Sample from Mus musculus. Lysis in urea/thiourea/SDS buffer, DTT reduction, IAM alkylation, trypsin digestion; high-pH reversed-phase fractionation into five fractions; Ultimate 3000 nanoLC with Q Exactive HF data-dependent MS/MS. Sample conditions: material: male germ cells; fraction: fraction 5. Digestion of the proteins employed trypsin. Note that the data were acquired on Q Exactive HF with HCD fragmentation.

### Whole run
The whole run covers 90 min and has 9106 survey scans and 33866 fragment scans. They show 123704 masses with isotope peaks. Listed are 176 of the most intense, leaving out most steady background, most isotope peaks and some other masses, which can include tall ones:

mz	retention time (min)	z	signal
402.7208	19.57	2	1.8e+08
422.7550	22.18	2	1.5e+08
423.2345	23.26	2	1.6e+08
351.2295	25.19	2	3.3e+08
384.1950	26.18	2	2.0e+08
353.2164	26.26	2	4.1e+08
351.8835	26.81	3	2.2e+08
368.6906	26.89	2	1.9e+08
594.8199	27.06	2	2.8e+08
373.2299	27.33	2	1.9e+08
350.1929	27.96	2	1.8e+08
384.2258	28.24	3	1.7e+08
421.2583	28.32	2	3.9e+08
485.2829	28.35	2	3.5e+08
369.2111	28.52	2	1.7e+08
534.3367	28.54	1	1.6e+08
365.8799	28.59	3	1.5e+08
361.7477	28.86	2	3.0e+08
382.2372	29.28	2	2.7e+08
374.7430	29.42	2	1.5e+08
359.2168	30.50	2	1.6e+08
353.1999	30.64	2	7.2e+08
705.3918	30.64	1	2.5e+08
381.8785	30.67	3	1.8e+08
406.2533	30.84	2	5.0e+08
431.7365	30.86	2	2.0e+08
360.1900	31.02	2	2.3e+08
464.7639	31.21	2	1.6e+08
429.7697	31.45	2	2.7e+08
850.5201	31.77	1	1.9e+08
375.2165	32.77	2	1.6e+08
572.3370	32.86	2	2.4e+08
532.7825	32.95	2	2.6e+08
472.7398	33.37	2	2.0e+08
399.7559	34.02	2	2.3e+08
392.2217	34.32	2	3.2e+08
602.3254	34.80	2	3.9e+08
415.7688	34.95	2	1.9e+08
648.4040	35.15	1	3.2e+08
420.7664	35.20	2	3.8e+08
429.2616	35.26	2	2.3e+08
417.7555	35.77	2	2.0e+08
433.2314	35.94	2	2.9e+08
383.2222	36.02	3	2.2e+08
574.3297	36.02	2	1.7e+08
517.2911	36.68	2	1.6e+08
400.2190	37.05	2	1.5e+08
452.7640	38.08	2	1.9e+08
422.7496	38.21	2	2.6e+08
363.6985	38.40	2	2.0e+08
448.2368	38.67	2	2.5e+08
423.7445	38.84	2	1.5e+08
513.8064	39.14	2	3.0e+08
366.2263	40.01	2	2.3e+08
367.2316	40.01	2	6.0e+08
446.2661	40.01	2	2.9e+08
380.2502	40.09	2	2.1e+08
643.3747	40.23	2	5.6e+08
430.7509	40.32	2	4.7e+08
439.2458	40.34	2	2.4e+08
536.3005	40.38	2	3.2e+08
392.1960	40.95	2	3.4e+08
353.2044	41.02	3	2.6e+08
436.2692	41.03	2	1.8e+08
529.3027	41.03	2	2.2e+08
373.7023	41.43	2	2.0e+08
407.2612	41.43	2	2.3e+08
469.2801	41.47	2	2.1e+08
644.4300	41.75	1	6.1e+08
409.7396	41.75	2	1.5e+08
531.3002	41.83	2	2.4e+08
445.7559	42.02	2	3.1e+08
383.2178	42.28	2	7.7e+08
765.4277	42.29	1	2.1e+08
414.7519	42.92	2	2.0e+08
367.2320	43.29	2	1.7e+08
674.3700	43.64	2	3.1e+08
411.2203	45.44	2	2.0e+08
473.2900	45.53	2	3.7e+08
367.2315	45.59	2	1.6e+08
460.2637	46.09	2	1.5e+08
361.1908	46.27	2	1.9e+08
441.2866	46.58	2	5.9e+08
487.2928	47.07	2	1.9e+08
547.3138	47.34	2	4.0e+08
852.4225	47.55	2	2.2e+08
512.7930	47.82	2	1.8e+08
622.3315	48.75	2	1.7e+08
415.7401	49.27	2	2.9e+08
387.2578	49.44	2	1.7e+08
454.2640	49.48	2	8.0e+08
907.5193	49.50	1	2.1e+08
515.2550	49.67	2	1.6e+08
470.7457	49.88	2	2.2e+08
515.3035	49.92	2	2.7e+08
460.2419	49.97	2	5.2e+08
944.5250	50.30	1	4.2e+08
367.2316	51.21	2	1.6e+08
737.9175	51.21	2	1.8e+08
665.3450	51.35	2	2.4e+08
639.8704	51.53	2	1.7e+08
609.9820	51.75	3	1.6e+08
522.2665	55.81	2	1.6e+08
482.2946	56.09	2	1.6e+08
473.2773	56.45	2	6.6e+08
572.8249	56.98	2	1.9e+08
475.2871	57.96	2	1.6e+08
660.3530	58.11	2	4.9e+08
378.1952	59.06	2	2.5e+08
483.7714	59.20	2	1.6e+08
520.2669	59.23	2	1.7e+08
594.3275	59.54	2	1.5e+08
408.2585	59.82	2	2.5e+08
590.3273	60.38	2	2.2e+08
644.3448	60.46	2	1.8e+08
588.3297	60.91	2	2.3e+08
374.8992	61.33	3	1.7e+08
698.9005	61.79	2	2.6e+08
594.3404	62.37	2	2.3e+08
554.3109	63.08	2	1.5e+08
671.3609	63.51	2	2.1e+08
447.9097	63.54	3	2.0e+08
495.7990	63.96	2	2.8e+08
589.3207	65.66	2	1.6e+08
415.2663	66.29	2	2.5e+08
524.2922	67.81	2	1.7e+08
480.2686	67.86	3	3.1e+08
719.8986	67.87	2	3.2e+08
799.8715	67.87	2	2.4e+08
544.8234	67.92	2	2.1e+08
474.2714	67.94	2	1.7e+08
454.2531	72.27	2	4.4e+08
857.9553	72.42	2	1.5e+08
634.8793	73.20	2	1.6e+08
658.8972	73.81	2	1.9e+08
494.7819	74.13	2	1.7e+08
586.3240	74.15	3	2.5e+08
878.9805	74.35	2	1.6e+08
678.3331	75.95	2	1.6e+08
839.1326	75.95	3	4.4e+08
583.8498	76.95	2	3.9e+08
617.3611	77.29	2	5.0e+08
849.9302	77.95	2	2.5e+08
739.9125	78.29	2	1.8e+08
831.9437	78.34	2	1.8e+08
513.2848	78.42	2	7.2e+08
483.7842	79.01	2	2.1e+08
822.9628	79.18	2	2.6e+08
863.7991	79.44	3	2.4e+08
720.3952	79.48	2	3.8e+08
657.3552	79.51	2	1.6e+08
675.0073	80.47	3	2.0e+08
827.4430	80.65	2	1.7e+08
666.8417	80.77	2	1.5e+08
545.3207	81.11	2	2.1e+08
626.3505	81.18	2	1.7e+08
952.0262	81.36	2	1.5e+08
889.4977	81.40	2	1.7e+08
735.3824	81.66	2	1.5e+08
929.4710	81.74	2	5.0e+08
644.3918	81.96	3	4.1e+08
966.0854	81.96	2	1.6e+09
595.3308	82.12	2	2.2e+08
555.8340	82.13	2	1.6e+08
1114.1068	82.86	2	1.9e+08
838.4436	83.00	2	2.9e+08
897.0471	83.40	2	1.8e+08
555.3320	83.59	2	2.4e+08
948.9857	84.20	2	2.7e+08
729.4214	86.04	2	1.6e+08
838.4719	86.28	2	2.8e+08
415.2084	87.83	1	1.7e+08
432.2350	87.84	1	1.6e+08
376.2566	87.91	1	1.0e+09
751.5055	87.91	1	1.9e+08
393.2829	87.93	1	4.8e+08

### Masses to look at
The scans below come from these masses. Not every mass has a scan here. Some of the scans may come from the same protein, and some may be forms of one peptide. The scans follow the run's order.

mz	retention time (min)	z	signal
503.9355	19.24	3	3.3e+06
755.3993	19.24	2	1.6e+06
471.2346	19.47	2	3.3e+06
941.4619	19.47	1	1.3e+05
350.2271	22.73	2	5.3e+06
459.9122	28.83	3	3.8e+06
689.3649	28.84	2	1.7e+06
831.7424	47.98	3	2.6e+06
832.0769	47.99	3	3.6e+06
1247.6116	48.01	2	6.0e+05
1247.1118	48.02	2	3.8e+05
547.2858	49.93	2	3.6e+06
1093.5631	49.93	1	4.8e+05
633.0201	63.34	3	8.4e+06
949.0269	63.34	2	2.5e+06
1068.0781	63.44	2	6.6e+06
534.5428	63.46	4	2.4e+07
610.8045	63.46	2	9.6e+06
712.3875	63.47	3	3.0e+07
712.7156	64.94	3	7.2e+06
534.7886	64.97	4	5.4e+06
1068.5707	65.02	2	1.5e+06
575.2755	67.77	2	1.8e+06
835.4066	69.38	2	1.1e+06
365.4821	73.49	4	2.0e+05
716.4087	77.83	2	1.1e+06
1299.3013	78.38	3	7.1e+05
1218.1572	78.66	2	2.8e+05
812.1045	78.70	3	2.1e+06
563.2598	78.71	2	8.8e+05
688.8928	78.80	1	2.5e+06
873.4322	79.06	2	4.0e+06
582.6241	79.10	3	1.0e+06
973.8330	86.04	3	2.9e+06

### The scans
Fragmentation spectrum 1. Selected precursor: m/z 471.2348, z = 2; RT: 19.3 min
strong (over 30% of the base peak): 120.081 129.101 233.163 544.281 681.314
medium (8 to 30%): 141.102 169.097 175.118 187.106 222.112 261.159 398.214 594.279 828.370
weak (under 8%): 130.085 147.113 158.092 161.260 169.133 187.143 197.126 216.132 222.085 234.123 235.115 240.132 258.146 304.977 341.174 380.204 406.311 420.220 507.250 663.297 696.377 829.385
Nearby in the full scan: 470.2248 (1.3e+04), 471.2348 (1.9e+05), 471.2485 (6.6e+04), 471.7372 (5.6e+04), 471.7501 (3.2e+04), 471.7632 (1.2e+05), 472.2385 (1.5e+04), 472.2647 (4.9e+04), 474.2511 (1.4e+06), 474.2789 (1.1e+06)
Assignments:
y1 175.118
y4 420.220
y5 507.250
y6 594.279
y7 681.314
b2 261.159
y1-NH3 158.092
y7-H2O 663.297
a2 233.163
immonium F 120.081
Potential peptides: {"IFSSSSASR": "99%"}

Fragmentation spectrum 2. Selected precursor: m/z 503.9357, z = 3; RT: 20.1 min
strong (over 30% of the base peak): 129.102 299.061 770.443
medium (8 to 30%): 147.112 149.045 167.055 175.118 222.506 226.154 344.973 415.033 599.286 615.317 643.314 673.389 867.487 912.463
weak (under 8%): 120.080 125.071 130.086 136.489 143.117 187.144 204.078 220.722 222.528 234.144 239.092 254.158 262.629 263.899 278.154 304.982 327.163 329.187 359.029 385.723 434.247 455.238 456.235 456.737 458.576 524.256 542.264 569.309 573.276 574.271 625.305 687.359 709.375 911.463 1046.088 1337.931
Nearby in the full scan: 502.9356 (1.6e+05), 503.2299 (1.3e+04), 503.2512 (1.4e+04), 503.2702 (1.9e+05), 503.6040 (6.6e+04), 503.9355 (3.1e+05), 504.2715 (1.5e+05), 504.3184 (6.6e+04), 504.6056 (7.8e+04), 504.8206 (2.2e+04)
Assignments:
y1 147.112
y2 234.144
y6 673.389
y7 770.443
y7(2+) 385.723
y8 867.487
y8(2+) 434.247
b2 254.158
b4 455.238
b5 542.264
b6 643.314
y1-H2O 129.102
y1-NH3 130.086
b5-H2O 524.256
b5-H2O(2+) 262.629
b6-H2O 625.305
a6 615.317
int(PTQ) 327.163
Potential peptides: {"RPSNSTPPPTQLSK": "99%"}

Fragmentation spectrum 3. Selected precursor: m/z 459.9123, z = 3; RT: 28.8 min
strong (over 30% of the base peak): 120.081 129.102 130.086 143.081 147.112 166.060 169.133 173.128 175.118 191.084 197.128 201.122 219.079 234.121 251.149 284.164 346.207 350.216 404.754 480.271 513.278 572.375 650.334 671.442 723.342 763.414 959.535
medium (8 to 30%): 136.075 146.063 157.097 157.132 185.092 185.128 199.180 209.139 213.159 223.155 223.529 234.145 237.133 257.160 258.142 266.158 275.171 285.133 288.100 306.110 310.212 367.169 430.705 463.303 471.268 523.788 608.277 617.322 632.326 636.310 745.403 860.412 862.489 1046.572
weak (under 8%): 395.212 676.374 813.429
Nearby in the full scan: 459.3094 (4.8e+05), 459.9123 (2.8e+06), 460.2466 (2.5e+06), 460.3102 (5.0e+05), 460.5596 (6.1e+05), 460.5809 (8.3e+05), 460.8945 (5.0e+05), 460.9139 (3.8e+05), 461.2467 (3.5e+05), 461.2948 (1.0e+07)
Assignments:
y1 147.112
y4 513.278
y5 650.334
y6 763.414
y7 862.489
y8 959.535
y8(2+) 480.271
y9 1046.572
y9(2+) 523.788
b2 201.122
y1-H2O 129.102
y1-NH3 130.086
y2-H2O 266.158
y5-H2O 632.326
y6-H2O 745.403
y8-H2O(2+) 471.268
a2 173.128
int(SMS-H2O) 288.100
int(SMS) 306.110
int(PVL) 310.212
int(VLH) 350.216
int(HTQ) 367.169
int(PVLHTQ) 676.374
Potential peptides: {"ISMSPVLHTQHK": "90%", "ISMSPVLHTHQK": "5%"}
Two adjacent residues could be the other way round.

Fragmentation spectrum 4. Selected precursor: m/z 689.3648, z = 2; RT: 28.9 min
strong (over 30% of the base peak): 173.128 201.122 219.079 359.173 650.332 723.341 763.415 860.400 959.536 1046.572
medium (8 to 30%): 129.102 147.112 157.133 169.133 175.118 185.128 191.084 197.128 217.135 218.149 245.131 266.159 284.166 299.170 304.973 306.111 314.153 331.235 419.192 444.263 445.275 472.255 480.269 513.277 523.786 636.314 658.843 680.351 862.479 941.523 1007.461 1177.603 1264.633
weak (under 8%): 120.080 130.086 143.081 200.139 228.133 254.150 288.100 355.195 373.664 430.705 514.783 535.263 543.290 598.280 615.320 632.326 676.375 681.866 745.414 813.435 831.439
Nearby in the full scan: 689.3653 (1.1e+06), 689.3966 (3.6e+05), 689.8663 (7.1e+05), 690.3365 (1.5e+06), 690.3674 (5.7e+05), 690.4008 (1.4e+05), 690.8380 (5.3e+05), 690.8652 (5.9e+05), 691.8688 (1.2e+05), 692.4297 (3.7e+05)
The same neutral mass as scan 3, at another charge and at about the same time. The peaks in common include scan 3's y4, y5, y6, y7, y8, y8(2+), y9 and y9(2+).
Assignments:
y1 147.112
y2 284.166
y4 513.277
y5 650.332
y6 763.415
y7 862.479
y8 959.536
y8(2+) 480.269
y9 1046.572
y9(2+) 523.786
y10 1177.603
y11 1264.633
b2 201.122
b4 419.192
b6 615.320
y1-H2O 129.102
y1-NH3 130.086
y2-H2O 266.159
y5-H2O 632.326
y6-H2O 745.414
y8-H2O 941.523
y9-H2O(2+) 514.783
b3-H2O 314.153
a2 173.128
precursor-H2O(2+) 680.351
int(PV-CO) 169.133
int(SM-CO) 191.084
int(PV) 197.128
int(SM) 219.079
int(SMS-H2O) 288.100
int(SMS) 306.111
int(PVLHTQ) 676.375
Potential peptides: {"ISMSPVLHTQHK": "99%"}
Looks chimeric with: LASTFHSTSC[+57.0215]LR, 2+, precursor 690.34. Ions: y1 175.118, b2 185.128, y4 535.263, y6 723.341, y7 860.400, y8 1007.461

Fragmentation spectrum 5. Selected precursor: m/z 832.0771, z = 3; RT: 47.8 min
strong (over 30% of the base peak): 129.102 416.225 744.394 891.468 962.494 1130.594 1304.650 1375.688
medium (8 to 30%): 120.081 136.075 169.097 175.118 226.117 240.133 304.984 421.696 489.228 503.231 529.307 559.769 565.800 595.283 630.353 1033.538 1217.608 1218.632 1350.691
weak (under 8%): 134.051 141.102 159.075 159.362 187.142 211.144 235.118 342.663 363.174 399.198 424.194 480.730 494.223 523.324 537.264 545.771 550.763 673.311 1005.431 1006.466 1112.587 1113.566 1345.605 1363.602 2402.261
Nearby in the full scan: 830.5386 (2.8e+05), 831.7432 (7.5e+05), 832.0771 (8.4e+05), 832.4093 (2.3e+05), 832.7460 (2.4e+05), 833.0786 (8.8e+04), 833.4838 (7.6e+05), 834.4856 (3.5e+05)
Assignments:
y1 175.118
y4 416.225
y5 529.307
y6 630.353
y7 744.394
y8 891.468
y9 962.494
y10 1033.538
y11 1130.594
y11(2+) 565.800
y12 1217.608
y13 1304.650
y14 1375.688
b2 159.075
b8(2+) 421.696
b9 1005.431
b9(2+) 503.231
b10(2+) 559.769
b11(2+) 595.283
y4-NH3 399.198
y11-H2O 1112.587
y11-NH3 1113.566
b9-H2O(2+) 494.223
b10-H2O(2+) 550.763
b13-H2O 1345.605
b13-H2O(2+) 673.311
int(PA-CO) 141.102
int(PA) 169.097
int(LP) 211.144
int(PQ) 226.117
int(PH) 235.118
int(PAA) 240.133
int(PQH) 363.174
immonium F 120.081
immonium Y 136.075
Potential peptides: {"ASPQHSPHYLASSPAAFNTLPSGR via the M+1 peak": "99%"}

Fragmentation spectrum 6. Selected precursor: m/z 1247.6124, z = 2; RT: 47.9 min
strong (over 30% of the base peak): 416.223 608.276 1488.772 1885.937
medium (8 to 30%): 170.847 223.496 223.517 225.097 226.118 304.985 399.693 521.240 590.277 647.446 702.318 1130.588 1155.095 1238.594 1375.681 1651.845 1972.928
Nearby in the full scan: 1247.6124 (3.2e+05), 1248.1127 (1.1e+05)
Assignments:
y4 416.223
y11 1130.588
y14 1375.681
y15 1488.772
y16 1651.845
y18 1885.937
b5 521.240
b6 608.276
precursor-NH3(2+) 1238.594
int(HS) 225.097
int(PQ) 226.118
Potential peptides: {"ASPQHSPHYLASSPAAFNTLPSGR via the M+1 peak": "90%"}

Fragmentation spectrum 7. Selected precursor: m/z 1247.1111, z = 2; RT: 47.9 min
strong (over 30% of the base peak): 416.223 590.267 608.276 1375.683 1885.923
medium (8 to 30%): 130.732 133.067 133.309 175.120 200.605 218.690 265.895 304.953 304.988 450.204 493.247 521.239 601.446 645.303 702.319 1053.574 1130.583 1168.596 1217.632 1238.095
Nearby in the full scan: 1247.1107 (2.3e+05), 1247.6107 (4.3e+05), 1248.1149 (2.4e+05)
Assignments:
y1 175.120
y4 416.223
y11 1130.583
y12 1217.632
y14 1375.683
y18 1885.923
b5 521.239
b6 608.276
b6-H2O 590.267
a5 493.247
precursor-H2O(2+) 1238.095
int(SPQH) 450.204
Potential peptides: {"ASPQHSPHYLASSPAAFNTLPSGR": "90%"}

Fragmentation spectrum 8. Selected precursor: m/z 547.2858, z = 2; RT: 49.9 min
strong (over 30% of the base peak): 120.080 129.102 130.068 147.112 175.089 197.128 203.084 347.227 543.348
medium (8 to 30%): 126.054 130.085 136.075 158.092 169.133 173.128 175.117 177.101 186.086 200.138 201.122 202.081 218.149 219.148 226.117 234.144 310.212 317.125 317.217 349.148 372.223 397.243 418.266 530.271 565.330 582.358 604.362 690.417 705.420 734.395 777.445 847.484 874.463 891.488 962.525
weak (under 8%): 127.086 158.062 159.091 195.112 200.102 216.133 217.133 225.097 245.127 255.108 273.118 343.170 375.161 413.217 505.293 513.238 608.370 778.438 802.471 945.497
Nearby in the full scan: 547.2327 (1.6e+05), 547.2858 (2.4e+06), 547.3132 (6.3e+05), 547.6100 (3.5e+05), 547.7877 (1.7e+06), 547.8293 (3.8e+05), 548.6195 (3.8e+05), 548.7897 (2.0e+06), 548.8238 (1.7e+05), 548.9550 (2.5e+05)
Assignments:
y1 147.112
y2 234.144
y3 347.227
y5 543.348
y6 690.417
y7 777.445
y8 891.488
y9 962.525
b2 203.084
b3 317.125
y1-H2O 129.102
y1-NH3 130.085
y2-H2O 216.133
y8-NH3 874.463
y9-NH3 945.497
a2 175.089
int(AN-CO) 158.092
int(PV-CO) 169.133
int(LS-CO) 173.128
int(AN) 186.086
int(PV) 197.128
int(LS) 201.122
int(NS) 202.081
int(FP-CO) 217.133
int(FP) 245.127
int(ANS-H2O) 255.108
int(ANS) 273.118
int(PVL) 310.212
int(NSF) 349.148
int(PVLS) 397.243
immonium F 120.080
Potential peptides: {"MANSFPVLSK": "99%"}

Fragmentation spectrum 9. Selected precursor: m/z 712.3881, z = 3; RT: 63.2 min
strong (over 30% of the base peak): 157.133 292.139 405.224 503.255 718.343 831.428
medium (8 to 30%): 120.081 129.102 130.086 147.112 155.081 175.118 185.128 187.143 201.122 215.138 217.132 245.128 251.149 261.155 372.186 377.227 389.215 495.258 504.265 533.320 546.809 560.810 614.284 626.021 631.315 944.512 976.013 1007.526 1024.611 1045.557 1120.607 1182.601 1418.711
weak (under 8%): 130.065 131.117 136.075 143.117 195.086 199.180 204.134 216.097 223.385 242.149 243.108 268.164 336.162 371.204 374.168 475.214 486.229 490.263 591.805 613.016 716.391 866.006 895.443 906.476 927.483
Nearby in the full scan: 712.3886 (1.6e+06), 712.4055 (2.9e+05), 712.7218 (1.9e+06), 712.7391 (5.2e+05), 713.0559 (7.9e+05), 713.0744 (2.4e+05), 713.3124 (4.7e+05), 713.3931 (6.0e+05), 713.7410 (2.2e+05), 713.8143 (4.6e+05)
Assignments:
y1 147.112
y2 204.134
y3 261.155
y4 389.215
y5 503.255
y6 631.315
y7 718.343
y8 831.428
y9 944.512
y10 1045.557
y13 1418.711
y17(2+) 927.483
y18(2+) 976.013
b2 185.128
y1-H2O 129.102
y1-NH3 130.086
y4-H2O 371.204
y4-NH3 372.186
y5-NH3 486.229
y6-NH3 614.284
a2 157.133
int(PG) 155.081
int(TL-CO) 187.143
int(GH) 195.086
int(LS) 201.122
int(TL) 215.138
int(SQ) 216.097
int(PF-CO) 217.132
int(QN) 243.108
int(PF) 245.128
int(HL) 251.149
int(LPG) 268.164
int(PGH) 292.139
int(PFE) 374.168
int(LPGH) 405.224
int(PFET) 475.214
int(PGHLK) 533.320
immonium F 120.081
Potential peptides: {"ALPGHLKPFETLLSQNQGGK": "99%"}

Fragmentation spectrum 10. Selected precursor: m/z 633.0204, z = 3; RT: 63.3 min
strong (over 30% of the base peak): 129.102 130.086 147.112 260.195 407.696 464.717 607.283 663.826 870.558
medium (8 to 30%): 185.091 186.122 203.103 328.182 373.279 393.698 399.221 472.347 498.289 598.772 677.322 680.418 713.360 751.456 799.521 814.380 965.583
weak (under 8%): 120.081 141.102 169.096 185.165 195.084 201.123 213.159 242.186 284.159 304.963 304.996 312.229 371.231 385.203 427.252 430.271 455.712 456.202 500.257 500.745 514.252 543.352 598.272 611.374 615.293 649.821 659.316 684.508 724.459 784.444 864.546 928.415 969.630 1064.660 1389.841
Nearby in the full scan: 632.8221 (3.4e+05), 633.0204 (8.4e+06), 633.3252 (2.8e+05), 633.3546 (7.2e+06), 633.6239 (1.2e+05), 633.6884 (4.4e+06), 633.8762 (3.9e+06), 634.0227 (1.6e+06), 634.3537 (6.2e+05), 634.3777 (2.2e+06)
Assignments:
y1 147.112
y2 260.195
y3 373.279
y4 472.347
y6 684.508
y7 799.521
y8 870.558
y9 969.630
b2 186.122
b7 677.322
b8 814.380
b8(2+) 407.696
b9 928.415
b9(2+) 464.717
b10(2+) 514.252
b12(2+) 607.283
b13(2+) 663.826
b14(2+) 713.360
y1-H2O 129.102
y1-NH3 130.086
y2-H2O 242.186
b2-NH3 169.096
b7-H2O 659.316
b9-H2O(2+) 455.712
b9-NH3(2+) 456.202
b12-H2O(2+) 598.272
b12-NH3(2+) 598.772
int(TT-H2O) 185.091
int(LV-CO) 185.165
int(TT) 203.103
int(LV) 213.159
int(LVV) 312.229
int(VADL) 399.221
int(DLVV) 427.252
Potential peptides: {"KGTMTTGHNVADLVVILK": "99%"}

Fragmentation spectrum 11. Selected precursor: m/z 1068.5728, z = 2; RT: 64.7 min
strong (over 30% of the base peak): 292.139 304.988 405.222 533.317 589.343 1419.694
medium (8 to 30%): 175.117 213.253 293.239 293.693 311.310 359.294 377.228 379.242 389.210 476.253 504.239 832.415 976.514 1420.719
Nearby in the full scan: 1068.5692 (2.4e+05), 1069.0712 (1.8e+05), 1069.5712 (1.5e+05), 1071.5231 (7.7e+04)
Relative to scan 9, this peptide measures about 0.99 Da heavier. The peaks in common include that scan's y4. Moved by the same mass, divided by the ion's charge: that scan's y5 to 504.239, y8 to 832.415, y13 to 1419.694, y18(2+) to 976.514.
Assignments:
y4 389.210
y5 504.239
y8 832.415
y13 1419.694
y18(2+) 976.514
b5 476.253
b6 589.343
int(PGH) 292.139
int(HLK) 379.242
int(LPGH) 405.222
int(PGHLK) 533.317
Potential peptides: {"ALPGHLKPFETLLSQN[+0.9840]QGGK": "90%"}

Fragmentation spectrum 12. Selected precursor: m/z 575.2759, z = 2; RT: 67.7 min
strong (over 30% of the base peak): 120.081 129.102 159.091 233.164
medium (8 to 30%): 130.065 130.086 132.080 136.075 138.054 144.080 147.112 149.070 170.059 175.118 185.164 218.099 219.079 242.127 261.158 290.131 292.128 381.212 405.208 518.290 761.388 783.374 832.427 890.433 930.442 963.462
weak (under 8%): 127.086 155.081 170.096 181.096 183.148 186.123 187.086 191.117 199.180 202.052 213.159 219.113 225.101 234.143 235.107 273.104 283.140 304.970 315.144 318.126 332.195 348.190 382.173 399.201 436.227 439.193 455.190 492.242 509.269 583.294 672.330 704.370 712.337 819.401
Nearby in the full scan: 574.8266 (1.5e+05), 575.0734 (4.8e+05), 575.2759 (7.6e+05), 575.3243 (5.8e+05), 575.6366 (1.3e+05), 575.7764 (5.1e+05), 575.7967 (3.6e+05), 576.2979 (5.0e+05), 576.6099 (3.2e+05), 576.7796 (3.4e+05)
Assignments:
y1 147.112
y2 234.143
y4 348.190
y5 405.208
y6 518.290
y7 704.370
y8 761.388
y9 832.427
y10 963.462
b2 318.126
y1-H2O 129.102
y1-NH3 130.086
a2 290.131
int(AGW) 315.144
immonium W 159.091
Potential peptides: {"WMAGWLGGGSK": "99%"}

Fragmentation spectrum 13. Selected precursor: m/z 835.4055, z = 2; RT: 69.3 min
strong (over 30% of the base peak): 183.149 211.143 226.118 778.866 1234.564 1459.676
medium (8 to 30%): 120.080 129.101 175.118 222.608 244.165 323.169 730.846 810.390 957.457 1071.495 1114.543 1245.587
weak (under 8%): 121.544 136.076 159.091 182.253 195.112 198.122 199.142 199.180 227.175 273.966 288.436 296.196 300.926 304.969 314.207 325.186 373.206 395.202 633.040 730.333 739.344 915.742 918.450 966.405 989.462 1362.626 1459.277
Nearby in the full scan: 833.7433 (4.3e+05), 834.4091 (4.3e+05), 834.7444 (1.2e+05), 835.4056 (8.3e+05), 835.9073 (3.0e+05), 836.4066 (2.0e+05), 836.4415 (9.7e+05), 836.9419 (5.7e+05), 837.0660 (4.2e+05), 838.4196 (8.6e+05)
Assignments:
y1 175.118
y3 395.202
y6 739.344
y7 810.390
y8 957.457
y9 1071.495
y10 1234.564
y11 1362.626
y12 1459.676
y12(2+) 730.333
y13(2+) 778.866
b2 211.143
a2 183.149
int(PP) 195.112
int(PQ-CO) 198.122
int(PQ) 226.118
int(PPQ) 323.169
immonium F 120.080
immonium Y 136.076
Potential peptides: {"LPPQYNFAMNVYGR": "99%"}

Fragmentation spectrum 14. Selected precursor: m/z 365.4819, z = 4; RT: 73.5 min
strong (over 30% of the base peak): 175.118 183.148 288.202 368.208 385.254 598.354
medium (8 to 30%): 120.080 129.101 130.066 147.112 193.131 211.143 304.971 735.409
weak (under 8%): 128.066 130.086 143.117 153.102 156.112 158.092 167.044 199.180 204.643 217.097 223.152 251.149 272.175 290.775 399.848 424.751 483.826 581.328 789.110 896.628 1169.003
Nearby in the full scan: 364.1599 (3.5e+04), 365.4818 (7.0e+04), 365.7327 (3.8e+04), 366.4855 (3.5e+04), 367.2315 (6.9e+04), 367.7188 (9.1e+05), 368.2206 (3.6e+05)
Assignments:
y1 175.118
y2 288.202
y3 385.254
y3(2+) 193.131
b5 598.354
b6 735.409
b6(2+) 368.208
b7(2+) 424.751
y1-NH3 158.092
b5-NH3 581.328
int(LP-CO) 183.148
int(LP) 211.143
int(LH) 251.149
Potential peptides: {"KNEILHLILPLR": "99%"}

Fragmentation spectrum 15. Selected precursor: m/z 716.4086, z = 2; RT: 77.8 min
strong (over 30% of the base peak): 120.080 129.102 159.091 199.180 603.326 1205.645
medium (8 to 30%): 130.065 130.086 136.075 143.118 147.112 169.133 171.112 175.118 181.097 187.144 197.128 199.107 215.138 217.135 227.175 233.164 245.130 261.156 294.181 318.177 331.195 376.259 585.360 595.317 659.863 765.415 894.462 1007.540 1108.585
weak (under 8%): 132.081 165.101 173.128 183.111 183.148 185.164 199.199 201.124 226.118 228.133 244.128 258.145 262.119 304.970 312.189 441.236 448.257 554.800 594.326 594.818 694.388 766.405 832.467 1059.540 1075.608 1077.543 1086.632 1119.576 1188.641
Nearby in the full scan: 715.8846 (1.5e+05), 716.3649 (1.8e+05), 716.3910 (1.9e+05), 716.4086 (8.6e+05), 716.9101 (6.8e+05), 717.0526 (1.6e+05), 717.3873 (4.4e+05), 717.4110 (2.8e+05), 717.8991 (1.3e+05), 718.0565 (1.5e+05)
Assignments: nothing assigned
Potential peptides: unknown

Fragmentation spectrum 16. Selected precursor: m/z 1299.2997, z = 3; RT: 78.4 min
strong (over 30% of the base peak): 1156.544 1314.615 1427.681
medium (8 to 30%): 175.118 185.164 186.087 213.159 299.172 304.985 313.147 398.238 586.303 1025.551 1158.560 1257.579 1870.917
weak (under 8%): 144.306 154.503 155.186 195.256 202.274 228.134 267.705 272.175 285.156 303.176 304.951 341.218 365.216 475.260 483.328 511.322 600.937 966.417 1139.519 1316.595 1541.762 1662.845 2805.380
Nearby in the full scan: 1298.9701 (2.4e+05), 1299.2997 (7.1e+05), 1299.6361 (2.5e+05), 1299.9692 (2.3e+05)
Assignments:
y1 175.118
y2 303.176
y4 586.303
y10 1156.544
y11 1257.579
y12 1314.615
y13 1427.681
b2 213.159
b3 341.218
b4 398.238
b5 511.322
y10-NH3 1139.519
a2 185.164
a5 483.328
int(QG) 186.087
int(VQ) 228.134
int(VQG) 285.156
int(QGI) 299.172
int(SQP) 313.147
Potential peptides: {"LVQGISFSQPTC[+57.0215]PEHMLVNSQLLGTPGSSQNPWQR via the M+2 peak": "75%", "LVQGISFSQPTC[+57.0215]PEHMLVN[+0.9840]SQLLGTPGSSQNPWQR via the M+1 peak": "10%"}
The 1 Da shift has two readings: isotope or deamidation.

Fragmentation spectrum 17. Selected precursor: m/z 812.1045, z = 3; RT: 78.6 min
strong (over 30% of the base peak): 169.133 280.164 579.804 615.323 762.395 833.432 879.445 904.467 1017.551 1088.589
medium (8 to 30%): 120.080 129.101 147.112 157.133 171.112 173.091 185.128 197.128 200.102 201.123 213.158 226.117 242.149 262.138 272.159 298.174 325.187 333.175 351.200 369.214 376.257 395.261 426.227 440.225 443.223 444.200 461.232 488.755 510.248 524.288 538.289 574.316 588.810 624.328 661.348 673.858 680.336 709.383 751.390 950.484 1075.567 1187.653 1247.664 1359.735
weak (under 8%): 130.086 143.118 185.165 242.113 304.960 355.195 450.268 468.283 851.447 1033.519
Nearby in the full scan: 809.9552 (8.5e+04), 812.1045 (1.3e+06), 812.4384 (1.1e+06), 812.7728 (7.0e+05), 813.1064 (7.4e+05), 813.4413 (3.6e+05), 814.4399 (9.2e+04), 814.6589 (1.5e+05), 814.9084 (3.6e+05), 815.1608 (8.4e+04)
Assignments:
y1 147.112
y2 262.138
y3 333.175
y4 461.232
y5 574.316
y6 661.348
y7 762.395
y8 833.432
y9 904.467
y10 1017.551
y11 1088.589
y12 1187.653
y14 1359.735
b4 510.248
b7 751.390
b8 879.445
b8(2+) 440.225
b9(2+) 488.755
b10 1075.567
b10(2+) 538.289
b11(2+) 588.810
b12 1247.664
b12(2+) 624.328
b13(2+) 673.858
b14(2+) 709.383
y1-H2O 129.101
y1-NH3 130.086
y4-H2O 443.223
y4-NH3 444.200
b11-H2O(2+) 579.804
b12-H2O(2+) 615.323
a8 851.447
int(GI-CO) 143.118
int(IA-CO) 157.133
int(PV-CO) 169.133
int(GI) 171.112
int(TA) 173.091
int(IA) 185.128
int(PV) 197.128
int(AQ) 200.102
int(VT) 201.123
int(QP) 226.117
int(QL) 242.149
int(VTA) 272.159
int(PVT-H2O) 280.164
int(PVT) 298.174
int(QPV) 325.187
int(PVTA) 369.214
int(PVTAV) 468.283
Potential peptides: {"MQLHGIAQPVTAVALAATSLQADK": "99%"}

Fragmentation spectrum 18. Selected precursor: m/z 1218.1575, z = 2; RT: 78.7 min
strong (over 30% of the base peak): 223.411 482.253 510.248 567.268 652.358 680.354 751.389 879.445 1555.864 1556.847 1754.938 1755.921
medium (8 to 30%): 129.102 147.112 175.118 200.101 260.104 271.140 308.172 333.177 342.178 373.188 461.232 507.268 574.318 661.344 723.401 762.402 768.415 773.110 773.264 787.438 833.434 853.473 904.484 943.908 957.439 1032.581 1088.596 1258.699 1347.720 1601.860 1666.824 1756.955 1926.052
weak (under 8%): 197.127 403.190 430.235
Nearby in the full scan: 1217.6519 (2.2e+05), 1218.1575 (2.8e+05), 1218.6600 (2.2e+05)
Assignments:
y1 147.112
y3 333.177
y4 461.232
y5 574.318
y6 661.344
y7 762.402
y8 833.434
y9 904.484
y11 1088.596
y13 1258.699
y16 1555.864
y18 1754.938
b2 260.104
b3 373.188
b4 510.248
b5 567.268
b6 680.354
b7 751.389
b8 879.445
b16 1601.860
y1-H2O 129.102
b18-NH3 1756.955
a4 482.253
a6 652.358
int(PV) 197.127
int(AQ) 200.101
int(LHG) 308.172
Potential peptides: {"MQLHGIAQPVTAVALAATSLQADK via the M+1 peak": "99%"}

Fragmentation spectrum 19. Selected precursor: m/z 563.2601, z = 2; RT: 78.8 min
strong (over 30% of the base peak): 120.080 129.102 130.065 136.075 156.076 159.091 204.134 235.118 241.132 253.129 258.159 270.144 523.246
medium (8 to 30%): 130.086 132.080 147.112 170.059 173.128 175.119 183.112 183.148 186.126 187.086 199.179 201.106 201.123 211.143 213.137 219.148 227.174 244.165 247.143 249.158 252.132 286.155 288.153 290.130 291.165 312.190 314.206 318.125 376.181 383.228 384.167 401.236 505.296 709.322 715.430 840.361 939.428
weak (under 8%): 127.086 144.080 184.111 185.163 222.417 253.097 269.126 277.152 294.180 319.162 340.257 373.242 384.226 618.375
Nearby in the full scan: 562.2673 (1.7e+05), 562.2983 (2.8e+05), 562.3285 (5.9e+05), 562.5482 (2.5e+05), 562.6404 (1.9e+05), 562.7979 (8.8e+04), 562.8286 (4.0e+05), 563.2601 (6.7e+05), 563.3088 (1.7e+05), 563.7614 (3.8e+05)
Assignments:
y1 147.112
y2 204.134
y3 319.162
y4 376.181
y5 523.246
y6 709.322
y7 840.361
y8 939.428
b2 286.155
y1-H2O 129.102
y1-NH3 130.086
y5-H2O(2+) 253.129
a2 258.159
immonium F 120.080
immonium W 159.091
Potential peptides: {"WVMWFGDGK": "99%"}

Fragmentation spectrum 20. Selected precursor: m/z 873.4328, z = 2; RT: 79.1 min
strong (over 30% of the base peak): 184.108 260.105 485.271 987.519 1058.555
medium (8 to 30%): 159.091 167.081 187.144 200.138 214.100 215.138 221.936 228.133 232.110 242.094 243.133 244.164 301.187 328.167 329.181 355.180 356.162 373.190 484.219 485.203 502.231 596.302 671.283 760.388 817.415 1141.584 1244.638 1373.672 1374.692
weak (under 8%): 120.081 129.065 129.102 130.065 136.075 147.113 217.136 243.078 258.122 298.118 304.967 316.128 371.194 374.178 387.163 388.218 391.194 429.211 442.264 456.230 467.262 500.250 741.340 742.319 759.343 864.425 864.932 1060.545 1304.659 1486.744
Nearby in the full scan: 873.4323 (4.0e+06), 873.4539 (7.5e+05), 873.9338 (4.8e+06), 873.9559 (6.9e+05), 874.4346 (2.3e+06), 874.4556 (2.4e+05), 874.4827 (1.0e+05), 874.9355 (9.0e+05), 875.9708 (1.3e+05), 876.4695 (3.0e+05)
Assignments:
y1 147.113
y2 244.164
y3 301.187
y4 388.218
y5 485.271
y7 760.388
y8 817.415
y10 987.519
y11 1058.555
y12 1244.638
y13 1373.672
y14 1486.744
b2 260.105
b3 373.190
b4 502.231
b6 759.343
y1-H2O 129.102
y4-NH3 371.194
y5-H2O 467.262
y6-NH3 596.302
y9-NH3(2+) 429.211
b2-H2O 242.094
b2-NH3 243.078
b3-H2O 355.180
b3-NH3 356.162
b4-H2O 484.219
b4-NH3 485.203
b5-NH3 671.283
b6-H2O 741.340
b6-NH3 742.319
a2 232.110
precursor-H2O(2+) 864.425
precursor-NH3(2+) 864.932
int(IE-CO) 215.138
int(LGG) 228.133
int(IE) 243.133
int(WA) 258.122
int(EW-H2O) 298.118
int(EW) 316.128
int(EWA) 387.163
int(IEWA) 500.250
immonium F 120.081
immonium W 159.091
Potential peptides: {"QMIEWALGGFQPSGPK": "99%"}

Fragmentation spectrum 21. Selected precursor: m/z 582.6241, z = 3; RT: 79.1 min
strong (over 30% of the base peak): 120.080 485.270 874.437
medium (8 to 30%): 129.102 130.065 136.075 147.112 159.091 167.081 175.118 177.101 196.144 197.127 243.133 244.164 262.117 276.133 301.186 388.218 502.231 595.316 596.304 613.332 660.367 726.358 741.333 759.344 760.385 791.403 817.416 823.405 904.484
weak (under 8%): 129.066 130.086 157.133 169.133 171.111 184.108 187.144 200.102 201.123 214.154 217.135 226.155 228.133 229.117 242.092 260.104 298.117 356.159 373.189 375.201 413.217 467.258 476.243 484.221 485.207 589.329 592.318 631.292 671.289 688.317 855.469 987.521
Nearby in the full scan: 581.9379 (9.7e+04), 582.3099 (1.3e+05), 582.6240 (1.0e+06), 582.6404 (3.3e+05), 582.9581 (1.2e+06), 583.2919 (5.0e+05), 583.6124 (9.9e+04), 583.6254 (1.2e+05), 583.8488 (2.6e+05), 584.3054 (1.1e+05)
Same neutral mass as scan 20, in a different charge state and at about the same time. Recurring here: scan 20's b6, y1, y2, y3, y4, y5, y8 and y10.
Assignments:
y1 147.112
y2 244.164
y3 301.186
y4 388.218
y5 485.270
y6 613.332
y8 817.416
y9 874.437
y10 987.521
b2 260.104
b3 373.189
b4 502.231
b5 688.317
b6 759.344
y1-H2O 129.102
y1-NH3 130.086
y2-H2O 226.155
y5-H2O 467.258
y6-H2O 595.316
y6-NH3 596.304
b2-H2O 242.092
b3-NH3 356.159
b4-H2O 484.221
b4-NH3 485.207
b5-NH3 671.289
b6-H2O 741.333
int(LG) 171.111
int(LGG) 228.133
int(IE) 243.133
int(GGF) 262.117
int(FQ) 276.133
int(LGGF) 375.201
immonium F 120.080
immonium W 159.091
Potential peptides: {"QMIEWALGGFQPSGPK": "99%"}

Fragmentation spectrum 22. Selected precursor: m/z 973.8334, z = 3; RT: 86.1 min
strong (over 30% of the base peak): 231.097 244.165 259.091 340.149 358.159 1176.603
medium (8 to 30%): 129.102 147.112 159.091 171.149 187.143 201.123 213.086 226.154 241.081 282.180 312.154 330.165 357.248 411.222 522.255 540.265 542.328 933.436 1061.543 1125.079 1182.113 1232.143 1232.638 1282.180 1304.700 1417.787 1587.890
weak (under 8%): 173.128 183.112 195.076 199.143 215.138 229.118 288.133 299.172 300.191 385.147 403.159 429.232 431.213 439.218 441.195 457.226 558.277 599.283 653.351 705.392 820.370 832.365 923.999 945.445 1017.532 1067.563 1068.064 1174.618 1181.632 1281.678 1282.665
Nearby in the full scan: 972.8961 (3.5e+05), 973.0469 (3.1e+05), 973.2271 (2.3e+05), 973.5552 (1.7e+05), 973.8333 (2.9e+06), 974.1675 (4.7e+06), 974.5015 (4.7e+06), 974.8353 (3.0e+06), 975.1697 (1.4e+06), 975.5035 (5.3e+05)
Assignments:
y1 147.112
y2 244.165
y3 357.248
y5 542.328
y6 705.392
y10 1176.603
y11 1304.700
y12 1417.787
y14 1587.890
y16(2+) 923.999
y18(2+) 1067.563
y19(2+) 1125.079
y20(2+) 1181.632
y21(2+) 1232.143
y22(2+) 1281.678
b2 259.091
b3 358.159
b4 457.226
b5 558.277
y1-H2O 129.102
y2-H2O 226.154
y9-H2O 1061.543
b2-H2O 241.081
b3-H2O 340.149
b4-H2O 439.218
b5-H2O 540.265
b6-H2O 653.351
a2 231.097
a3 330.165
a4 429.232
int(VV-CO) 171.149
int(VT-CO) 173.128
int(VT-H2O) 183.112
int(TI-CO) 187.143
int(VV) 199.143
int(VT) 201.123
int(TI) 215.138
int(EV) 229.118
int(VVT-H2O) 282.180
int(TW) 288.133
int(QGL) 299.172
int(VVT) 300.191
int(DTW-H2O) 385.147
int(DTW) 403.159
int(TIDT) 431.213
immonium W 159.091
y18(2+) 13C 1068.064
y21(2+) 13C 1232.638
y22(2+) 13C 1282.180
Potential peptides: {"EEVVTIDTWMQGLLKPTC[+57.0215]LYGQLPK": "99%"}

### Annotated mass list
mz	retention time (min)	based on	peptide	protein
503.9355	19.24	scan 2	RPSNSTPPPTQLSK	Ppp2r5d
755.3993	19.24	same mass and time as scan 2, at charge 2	RPSNSTPPPTQLSK	Ppp2r5d
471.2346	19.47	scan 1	IFSSSSASR	Setx
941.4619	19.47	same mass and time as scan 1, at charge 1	IFSSSSASR	Setx
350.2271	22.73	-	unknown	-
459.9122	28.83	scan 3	ISMSPVLHTQHK	Nup210
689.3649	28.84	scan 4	ISMSPVLHTQHK	Nup210
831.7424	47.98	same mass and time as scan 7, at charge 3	ASPQHSPHYLASSPAAFNTLPSGR	Nup210
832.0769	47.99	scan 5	ASPQHSPHYLASSPAAFNTLPSGR via the M+1 peak	Nup210
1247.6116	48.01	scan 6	ASPQHSPHYLASSPAAFNTLPSGR via the M+1 peak	Nup210
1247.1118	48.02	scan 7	ASPQHSPHYLASSPAAFNTLPSGR	Nup210
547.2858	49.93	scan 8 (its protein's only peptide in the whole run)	MANSFPVLSK	Cwc25 (rests on one peptide)
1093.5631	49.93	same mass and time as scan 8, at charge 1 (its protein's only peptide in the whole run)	MANSFPVLSK	Cwc25 (rests on one peptide)
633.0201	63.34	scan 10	KGTMTTGHNVADLVVILK	Ilf2
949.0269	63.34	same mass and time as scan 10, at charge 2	KGTMTTGHNVADLVVILK	Ilf2
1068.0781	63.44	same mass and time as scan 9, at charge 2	ALPGHLKPFETLLSQNQGGK	Gstp2 (or a close relative)
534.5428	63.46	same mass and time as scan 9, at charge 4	ALPGHLKPFETLLSQNQGGK	Gstp2 (or a close relative)
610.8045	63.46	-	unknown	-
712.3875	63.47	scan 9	ALPGHLKPFETLLSQNQGGK	Gstp2 (or a close relative)
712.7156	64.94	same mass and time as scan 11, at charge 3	ALPGHLKPFETLLSQN[+0.9840]QGGK	Gstp2 (or a close relative)
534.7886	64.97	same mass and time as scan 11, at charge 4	ALPGHLKPFETLLSQN[+0.9840]QGGK	Gstp2 (or a close relative)
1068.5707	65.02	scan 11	ALPGHLKPFETLLSQN[+0.9840]QGGK	Gstp2 (or a close relative)
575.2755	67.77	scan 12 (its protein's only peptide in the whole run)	WMAGWLGGGSK	Trip11 (rests on one peptide)
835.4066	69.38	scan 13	LPPQYNFAMNVYGR	Nup210
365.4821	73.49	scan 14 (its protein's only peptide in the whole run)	KNEILHLILPLR	Wdr73 (rests on one peptide)
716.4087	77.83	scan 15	unknown	-
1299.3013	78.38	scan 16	LVQGISFSQPTC[+57.0215]PEHMLVNSQLLGTPGSSQNPWQR via the M+2 peak (uncertain)	Chek1
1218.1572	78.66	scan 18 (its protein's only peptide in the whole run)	MQLHGIAQPVTAVALAATSLQADK via the M+1 peak	Gabpa (rests on one peptide)
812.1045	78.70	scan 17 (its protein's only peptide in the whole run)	MQLHGIAQPVTAVALAATSLQADK	Gabpa (rests on one peptide)
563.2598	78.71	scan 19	WVMWFGDGK	Dnmt3a
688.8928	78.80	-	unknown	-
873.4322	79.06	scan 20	QMIEWALGGFQPSGPK	Dnmt3a
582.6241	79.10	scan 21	QMIEWALGGFQPSGPK	Dnmt3a
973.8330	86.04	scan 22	EEVVTIDTWMQGLLKPTC[+57.0215]LYGQLPK	Gstp2 (or a close relative)

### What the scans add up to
- Scans 3, 4, 5, 6, 7 and 13: 3 peptides of Nuclear pore membrane glycoprotein 210 (Nup210, Q9QY81). These scans cover residues 1233-1246, 1379-1390 and 1847-1870 of its 1886 residues.
- Scans 9, 11 and 22: 2 peptides of Glutathione S-transferase P 2 (Gstp2, P46425). These scans cover residues 31-55 and 122-141 of its 210 residues. Each could also come from a close relative.
- Scans 19, 20 and 21: 2 peptides of DNA (cytosine-5)-methyltransferase 3A (Dnmt3a, O88508). These scans cover residues 323-331 and 401-416 of its 908 residues.